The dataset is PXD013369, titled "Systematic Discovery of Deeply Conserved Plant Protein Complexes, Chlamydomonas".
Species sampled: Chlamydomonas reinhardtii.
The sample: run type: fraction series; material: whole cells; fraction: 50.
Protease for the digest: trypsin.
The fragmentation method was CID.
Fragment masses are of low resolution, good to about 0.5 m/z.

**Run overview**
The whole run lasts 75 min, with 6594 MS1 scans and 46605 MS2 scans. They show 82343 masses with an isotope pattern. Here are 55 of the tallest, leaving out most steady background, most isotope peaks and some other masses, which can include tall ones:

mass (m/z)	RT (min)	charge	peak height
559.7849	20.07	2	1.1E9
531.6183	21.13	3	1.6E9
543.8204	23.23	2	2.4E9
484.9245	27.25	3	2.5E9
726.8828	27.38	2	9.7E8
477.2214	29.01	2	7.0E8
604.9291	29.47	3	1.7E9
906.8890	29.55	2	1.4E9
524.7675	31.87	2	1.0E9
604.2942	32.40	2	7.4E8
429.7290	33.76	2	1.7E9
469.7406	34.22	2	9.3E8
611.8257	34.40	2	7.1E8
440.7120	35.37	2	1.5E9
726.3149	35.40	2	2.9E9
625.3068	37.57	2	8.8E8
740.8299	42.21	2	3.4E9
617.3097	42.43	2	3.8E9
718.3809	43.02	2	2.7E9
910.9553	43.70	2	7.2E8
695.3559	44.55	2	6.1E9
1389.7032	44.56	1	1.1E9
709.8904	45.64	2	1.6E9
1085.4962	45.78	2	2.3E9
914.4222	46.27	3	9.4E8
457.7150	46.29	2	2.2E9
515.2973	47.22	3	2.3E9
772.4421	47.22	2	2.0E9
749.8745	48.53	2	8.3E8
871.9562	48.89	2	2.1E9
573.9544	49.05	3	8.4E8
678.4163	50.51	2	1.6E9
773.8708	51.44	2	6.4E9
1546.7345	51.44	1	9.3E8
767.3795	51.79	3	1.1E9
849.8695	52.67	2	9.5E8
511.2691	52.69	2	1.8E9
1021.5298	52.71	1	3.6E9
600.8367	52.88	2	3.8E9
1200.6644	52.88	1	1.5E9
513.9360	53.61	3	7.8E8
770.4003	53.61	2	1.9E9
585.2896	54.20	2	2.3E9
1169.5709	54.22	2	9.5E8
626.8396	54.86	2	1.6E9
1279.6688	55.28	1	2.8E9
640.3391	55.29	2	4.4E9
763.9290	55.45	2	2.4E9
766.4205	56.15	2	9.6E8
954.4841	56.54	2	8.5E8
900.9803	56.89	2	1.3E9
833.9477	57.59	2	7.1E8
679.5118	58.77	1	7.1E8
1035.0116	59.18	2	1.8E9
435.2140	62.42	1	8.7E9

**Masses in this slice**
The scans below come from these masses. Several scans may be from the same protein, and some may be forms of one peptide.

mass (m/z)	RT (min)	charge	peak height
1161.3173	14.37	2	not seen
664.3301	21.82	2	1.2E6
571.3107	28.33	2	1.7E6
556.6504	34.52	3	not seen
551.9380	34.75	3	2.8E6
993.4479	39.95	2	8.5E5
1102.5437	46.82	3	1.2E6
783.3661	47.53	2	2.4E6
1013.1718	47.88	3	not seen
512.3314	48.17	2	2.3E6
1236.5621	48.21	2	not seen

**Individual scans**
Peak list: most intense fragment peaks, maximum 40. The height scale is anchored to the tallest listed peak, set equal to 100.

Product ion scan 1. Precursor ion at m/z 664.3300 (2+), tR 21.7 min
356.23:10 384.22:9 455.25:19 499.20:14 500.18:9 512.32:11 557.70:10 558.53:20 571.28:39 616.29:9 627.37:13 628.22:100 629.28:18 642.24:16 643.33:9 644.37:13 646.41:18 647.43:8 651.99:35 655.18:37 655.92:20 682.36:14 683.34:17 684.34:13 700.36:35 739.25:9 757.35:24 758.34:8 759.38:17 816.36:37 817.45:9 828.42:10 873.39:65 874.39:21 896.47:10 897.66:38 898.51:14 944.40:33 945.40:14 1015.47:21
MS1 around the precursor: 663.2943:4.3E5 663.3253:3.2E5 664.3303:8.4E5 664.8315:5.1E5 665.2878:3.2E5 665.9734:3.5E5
Suggested sequence: GGVVAAGGMGPGGNAR
Certainty: secure, 99%
From: Uncharacterized protein (CHLRE_12g505650v5, A0A2K3D2Y6)
Marked peaks: 356.23 (a5), 384.22 (b5), 455.25 (b6), 512.32 (b7), 571.28 (y6), 628.22 (y7), 629.28 (y7 isotope), 655.18 (prec-18^2+), 682.36 (b9-18), 700.36 (b9), 739.25 (b10-18), 757.35 (b10), 758.34 (b10 isotope), 759.38 (y8), 816.36 (y9), 817.45 (y9 isotope), 873.39 (y10), 874.39 (y10 isotope), 944.40 (y11), 945.40 (y11 isotope), 1015.47 (y12)

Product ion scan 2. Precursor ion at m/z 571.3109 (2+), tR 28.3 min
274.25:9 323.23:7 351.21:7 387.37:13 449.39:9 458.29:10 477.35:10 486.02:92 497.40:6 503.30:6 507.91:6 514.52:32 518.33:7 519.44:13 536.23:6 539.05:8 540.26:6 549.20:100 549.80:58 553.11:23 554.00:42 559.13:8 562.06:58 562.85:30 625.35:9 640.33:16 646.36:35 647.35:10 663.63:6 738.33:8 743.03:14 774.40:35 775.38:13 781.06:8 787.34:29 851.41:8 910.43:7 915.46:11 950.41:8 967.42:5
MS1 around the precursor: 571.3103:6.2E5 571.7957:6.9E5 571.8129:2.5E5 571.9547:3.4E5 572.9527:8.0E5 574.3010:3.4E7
Suggested sequence: NGPVQC(+57.02)VIVR
Certainty: secure, 99%
From: Tubby C-terminal domain-containing protein (CHLRE_12g520650v5, A8J5Y5)
Marked peaks: 274.25 (y2), 351.21 (b4-17), 387.37 (y3), 486.02 (y8^2+), 514.52 (y9^2+), 562.06 (prec-18^2+), 646.36 (y5), 647.35 (y5 isotope), 738.33 (b7-17), 774.40 (y6), 775.38 (y6 isotope), 851.41 (b8-17), 950.41 (b9-17), 967.42 (b9)

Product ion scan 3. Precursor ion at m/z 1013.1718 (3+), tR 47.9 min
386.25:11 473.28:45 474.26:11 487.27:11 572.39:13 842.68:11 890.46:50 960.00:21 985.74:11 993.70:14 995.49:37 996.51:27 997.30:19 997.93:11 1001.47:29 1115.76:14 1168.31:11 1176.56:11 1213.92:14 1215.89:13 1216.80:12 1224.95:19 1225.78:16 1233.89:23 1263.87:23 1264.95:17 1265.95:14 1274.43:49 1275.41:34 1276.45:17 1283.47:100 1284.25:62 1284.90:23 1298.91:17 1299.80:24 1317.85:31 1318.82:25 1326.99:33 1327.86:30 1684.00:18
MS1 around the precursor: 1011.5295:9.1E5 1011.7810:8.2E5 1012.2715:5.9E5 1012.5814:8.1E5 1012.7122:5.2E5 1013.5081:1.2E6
Suggested sequence: DSPSSFRPSTLSQTGTATTVETTLVSPNR
Certainty: probable, 90%
From: Tubby C-terminal domain-containing protein (CHLRE_12g520650v5, A8J5Y5)
Marked peaks: 386.25 (y3), 473.28 (y4), 572.39 (y5), 1115.76 (y10), 1168.31 (b23-18^2+), 1224.95 (b24-18^2+ or b24-17^2+), 1233.89 (b24^2+), 1283.47 (b25^2+), 1299.80 (y12-18), 1317.85 (y12), 1318.82 (y12 isotope), 1326.99 (b26^2+)

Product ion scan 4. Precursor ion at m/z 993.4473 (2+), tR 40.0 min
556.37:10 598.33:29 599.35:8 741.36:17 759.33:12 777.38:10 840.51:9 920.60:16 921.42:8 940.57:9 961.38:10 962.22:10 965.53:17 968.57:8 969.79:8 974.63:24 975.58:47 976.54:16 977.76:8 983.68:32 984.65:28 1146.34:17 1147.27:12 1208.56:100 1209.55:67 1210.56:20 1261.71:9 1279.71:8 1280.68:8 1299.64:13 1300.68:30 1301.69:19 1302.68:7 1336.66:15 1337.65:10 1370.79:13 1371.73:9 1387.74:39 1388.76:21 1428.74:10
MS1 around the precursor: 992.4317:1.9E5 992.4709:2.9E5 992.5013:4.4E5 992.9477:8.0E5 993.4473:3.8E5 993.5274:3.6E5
Suggested sequence: SLSTEMGAPGAGGSAYGGMGAR with an M+1 precursor
Certainty: uncertain, 60%
Also possible: none of these (uncertain, 40%)
From: Uncharacterized protein (CHLRE_12g505650v5, A0A2K3D2Y6), if the peptide is right
Marked peaks: 556.37 (y13^2+), 759.33 (b8-18), 777.38 (b8), 965.53 (y11-18), 1208.56 (y14), 1209.55 (y14 isotope), 1261.71 (y15-18), 1279.71 (y15), 1280.68 (y15 isotope), 1336.66 (y16), 1337.65 (y16 isotope)

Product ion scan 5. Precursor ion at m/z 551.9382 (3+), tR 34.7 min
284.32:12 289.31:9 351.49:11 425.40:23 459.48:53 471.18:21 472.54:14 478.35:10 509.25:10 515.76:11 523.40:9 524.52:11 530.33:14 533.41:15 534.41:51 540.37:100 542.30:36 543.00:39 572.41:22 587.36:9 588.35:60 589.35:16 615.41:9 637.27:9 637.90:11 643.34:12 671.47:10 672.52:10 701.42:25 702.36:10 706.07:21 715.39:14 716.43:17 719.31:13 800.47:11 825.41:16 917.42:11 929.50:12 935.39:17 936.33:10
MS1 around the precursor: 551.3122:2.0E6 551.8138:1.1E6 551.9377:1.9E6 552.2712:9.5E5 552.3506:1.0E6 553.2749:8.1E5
Suggested sequence: ENHDLQSEIYHLR
Certainty: secure, 99%
From: Uncharacterized protein (CHLRE_12g505650v5, A0A2K3D2Y6)
Marked peaks: 351.49 (y5^2+), 425.40 (y3 or y10^3+), 459.48 (y7^2+), 471.18 (y11^3+), 509.25 (y12^3+), 523.40 (y8^2+), 588.35 (y4), 589.35 (y4 isotope), 615.41 (b10^2+), 637.27 (y10^2+), 701.42 (y5), 702.36 (y5 isotope), 706.07 (y11^2+), 719.31 (b6-18), 917.42 (y7), 935.39 (b8-18), 936.33 (b8-18 isotope)

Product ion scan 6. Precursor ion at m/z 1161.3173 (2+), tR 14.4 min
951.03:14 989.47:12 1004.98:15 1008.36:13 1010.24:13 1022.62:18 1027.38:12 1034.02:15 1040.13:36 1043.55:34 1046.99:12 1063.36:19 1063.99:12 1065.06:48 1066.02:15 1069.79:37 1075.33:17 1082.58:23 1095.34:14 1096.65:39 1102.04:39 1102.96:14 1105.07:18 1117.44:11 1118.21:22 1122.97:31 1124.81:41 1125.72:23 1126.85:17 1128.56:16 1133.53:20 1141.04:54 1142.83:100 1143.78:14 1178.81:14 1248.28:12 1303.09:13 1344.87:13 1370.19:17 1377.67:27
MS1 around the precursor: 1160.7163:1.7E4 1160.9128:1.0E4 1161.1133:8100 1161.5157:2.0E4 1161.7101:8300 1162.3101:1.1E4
Suggested sequence: no reliable match

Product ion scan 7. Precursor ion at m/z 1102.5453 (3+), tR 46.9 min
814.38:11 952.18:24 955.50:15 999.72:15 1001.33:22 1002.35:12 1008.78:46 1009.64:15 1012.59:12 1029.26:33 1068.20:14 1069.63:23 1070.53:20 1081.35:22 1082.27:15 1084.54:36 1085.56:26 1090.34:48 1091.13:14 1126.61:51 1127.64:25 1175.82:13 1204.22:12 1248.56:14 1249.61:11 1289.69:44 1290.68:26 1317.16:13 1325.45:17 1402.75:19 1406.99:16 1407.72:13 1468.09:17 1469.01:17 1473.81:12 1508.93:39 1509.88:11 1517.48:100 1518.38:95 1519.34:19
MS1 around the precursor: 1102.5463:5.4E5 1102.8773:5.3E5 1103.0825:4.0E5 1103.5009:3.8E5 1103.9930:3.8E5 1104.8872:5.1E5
Suggested sequence: RPAPAPPGTGVDMGPGGSGTAALYGGGGGGGAGDLVPR with an M+1 precursor
Certainty: probable, 90%
From: Uncharacterized protein (CHLRE_12g505650v5, A0A2K3D2Y6)
Marked peaks: 952.18 (b22^2+), 955.50 (y11), 999.72 (b23-18^2+), 1001.33 (y24^2+), 1008.78 (b23^2+), 1012.59 (y12), 1029.26 (y25^2+), 1069.63 (y13), 1090.34 (b24^2+), 1126.61 (y14), 1127.64 (y14 isotope), 1175.82 (b27^2+), 1204.22 (b28^2+), 1289.69 (y15), 1290.68 (y15 isotope), 1325.45 (b32^2+), 1402.75 (y16), 1406.99 (y33^2+), 1473.81 (y17), 1517.48 (b36^2+)

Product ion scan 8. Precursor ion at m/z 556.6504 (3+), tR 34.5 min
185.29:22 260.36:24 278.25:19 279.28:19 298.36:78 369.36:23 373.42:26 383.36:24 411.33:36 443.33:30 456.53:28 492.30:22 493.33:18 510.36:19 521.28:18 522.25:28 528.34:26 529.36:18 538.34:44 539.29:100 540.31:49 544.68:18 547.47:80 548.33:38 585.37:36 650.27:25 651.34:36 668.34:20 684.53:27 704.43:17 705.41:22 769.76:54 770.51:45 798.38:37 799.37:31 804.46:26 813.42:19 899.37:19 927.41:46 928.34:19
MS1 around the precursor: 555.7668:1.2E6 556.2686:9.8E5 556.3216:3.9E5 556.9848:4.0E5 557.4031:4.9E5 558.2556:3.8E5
Suggested sequence: KGLEELVVMGNKPPR with an M+1 precursor
Certainty: probable, 95%
From: Tubby C-terminal domain-containing protein (CHLRE_12g520650v5, A8J5Y5)
Marked peaks: 185.29 (y3^2+), 369.36 (y3), 411.33 (b4-17), 539.29 (b5-18), 650.27 (b12^2+), 668.34 (y6), 769.76 (y14^2+ or b7)

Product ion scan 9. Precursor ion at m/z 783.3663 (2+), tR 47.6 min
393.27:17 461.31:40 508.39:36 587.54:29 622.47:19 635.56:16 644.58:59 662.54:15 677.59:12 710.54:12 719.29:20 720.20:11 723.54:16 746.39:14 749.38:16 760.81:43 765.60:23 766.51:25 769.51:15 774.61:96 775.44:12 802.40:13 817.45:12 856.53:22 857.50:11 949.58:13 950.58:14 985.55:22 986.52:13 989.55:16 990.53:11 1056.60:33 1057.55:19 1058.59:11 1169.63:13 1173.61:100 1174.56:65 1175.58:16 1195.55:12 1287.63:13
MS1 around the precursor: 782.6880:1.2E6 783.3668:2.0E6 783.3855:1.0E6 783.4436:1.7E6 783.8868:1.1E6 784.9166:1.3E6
Suggested sequence: MFNPSGDADTILER
Certainty: probable, 90%
From: Tubby C-terminal domain-containing protein (CHLRE_12g520650v5, A8J5Y5)
Marked peaks: 393.27 (b3), 587.54 (y11^2+), 644.58 (y12^2+), 746.39 (y6), 749.38 (b7), 774.61 (prec-18^2+), 802.40 (b8-18), 817.45 (y7), 989.55 (y9), 990.53 (y9 isotope), 1173.61 (y11), 1174.56 (y11 isotope), 1287.63 (y12)

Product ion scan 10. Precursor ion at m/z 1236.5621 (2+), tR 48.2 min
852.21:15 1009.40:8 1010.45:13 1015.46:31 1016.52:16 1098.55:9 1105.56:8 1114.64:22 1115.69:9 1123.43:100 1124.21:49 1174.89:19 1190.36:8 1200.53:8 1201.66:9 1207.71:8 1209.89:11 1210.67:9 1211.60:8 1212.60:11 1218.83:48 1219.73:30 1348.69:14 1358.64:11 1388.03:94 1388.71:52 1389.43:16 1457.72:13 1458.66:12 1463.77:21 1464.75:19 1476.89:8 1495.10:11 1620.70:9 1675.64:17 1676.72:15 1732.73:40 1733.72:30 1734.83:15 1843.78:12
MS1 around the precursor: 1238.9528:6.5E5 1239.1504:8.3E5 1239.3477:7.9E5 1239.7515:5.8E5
Suggested sequence: VQQQQQGPDGYEVYDNTMMLK
Certainty: probable, 90%
From: Uncharacterized protein (CHLRE_12g505650v5, A0A2K3D2Y6)
Marked peaks: 852.21 (y7), 1009.40 (b9), 1015.46 (y8), 1016.52 (y8 isotope), 1114.64 (y9), 1115.69 (y9 isotope), 1123.43 (y19^2+), 1212.60 (b11-17), 1358.64 (b12), 1457.72 (b13), 1458.66 (b13 isotope), 1463.77 (y12), 1464.75 (y12 isotope), 1620.70 (b14), 1675.64 (y14), 1676.72 (y14 isotope), 1732.73 (y15), 1733.72 (y15 isotope), 1843.78 (y16-17)

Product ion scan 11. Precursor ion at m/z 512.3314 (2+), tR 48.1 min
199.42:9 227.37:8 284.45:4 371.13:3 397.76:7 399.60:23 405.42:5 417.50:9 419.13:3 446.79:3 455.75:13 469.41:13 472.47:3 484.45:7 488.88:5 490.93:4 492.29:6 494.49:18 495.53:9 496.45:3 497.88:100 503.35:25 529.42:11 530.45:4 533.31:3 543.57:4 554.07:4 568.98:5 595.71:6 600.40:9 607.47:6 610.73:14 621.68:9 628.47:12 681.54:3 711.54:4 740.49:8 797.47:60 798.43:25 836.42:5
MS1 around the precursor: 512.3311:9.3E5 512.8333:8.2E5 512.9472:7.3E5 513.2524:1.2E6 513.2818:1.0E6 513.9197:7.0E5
Suggested sequence: LLGPLLGGVGK
Certainty: secure, 99%
From: Uncharacterized protein (CHLRE_12g505650v5, A0A2K3D2Y6)
Marked peaks: 199.42 (a2), 227.37 (b2), 284.45 (b3), 399.60 (y9^2+), 417.50 (y5), 455.75 (y10^2+), 494.49 (b5), 503.35 (prec-18^2+), 607.47 (b6), 740.49 (y8), 797.47 (y9), 798.43 (y9 isotope)

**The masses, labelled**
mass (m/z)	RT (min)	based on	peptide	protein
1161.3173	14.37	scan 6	unknown	-
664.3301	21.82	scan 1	GGVVAAGGMGPGGNAR	Uncharacterized protein (A0A2K3D2Y6)
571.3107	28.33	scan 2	NGPVQC(+57.02)VIVR	Tubby C-terminal domain-containing protein (A8J5Y5)
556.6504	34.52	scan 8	KGLEELVVMGNKPPR with an M+1 precursor	Tubby C-terminal domain-containing protein (A8J5Y5)
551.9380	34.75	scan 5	ENHDLQSEIYHLR	Uncharacterized protein (A0A2K3D2Y6)
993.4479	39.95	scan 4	SLSTEMGAPGAGGSAYGGMGAR with an M+1 precursor (uncertain)	Uncharacterized protein (A0A2K3D2Y6), if the peptide is right
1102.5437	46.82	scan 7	RPAPAPPGTGVDMGPGGSGTAALYGGGGGGGAGDLVPR with an M+1 precursor	Uncharacterized protein (A0A2K3D2Y6)
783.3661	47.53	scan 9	MFNPSGDADTILER	Tubby C-terminal domain-containing protein (A8J5Y5)
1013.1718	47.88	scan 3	DSPSSFRPSTLSQTGTATTVETTLVSPNR	Tubby C-terminal domain-containing protein (A8J5Y5)
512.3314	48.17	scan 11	LLGPLLGGVGK	Uncharacterized protein (A0A2K3D2Y6)
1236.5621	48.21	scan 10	VQQQQQGPDGYEVYDNTMMLK	Uncharacterized protein (A0A2K3D2Y6)

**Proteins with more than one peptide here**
- Scans 1, 5, 7, 10 and 11: 5 peptides of Uncharacterized protein (CHLRE_12g505650v5, A0A2K3D2Y6). These scans cover residues 124-144, 209-219, 324-336, 371-386 and 489-526 of its 694 residues. Scan 4 may belong here too.
- Scans 2, 3, 8 and 9: 4 peptides of Tubby C-terminal domain-containing protein (CHLRE_12g520650v5, A8J5Y5). These scans cover residues 120-148, 215-224, 344-357 and 362-376 of its 451 residues.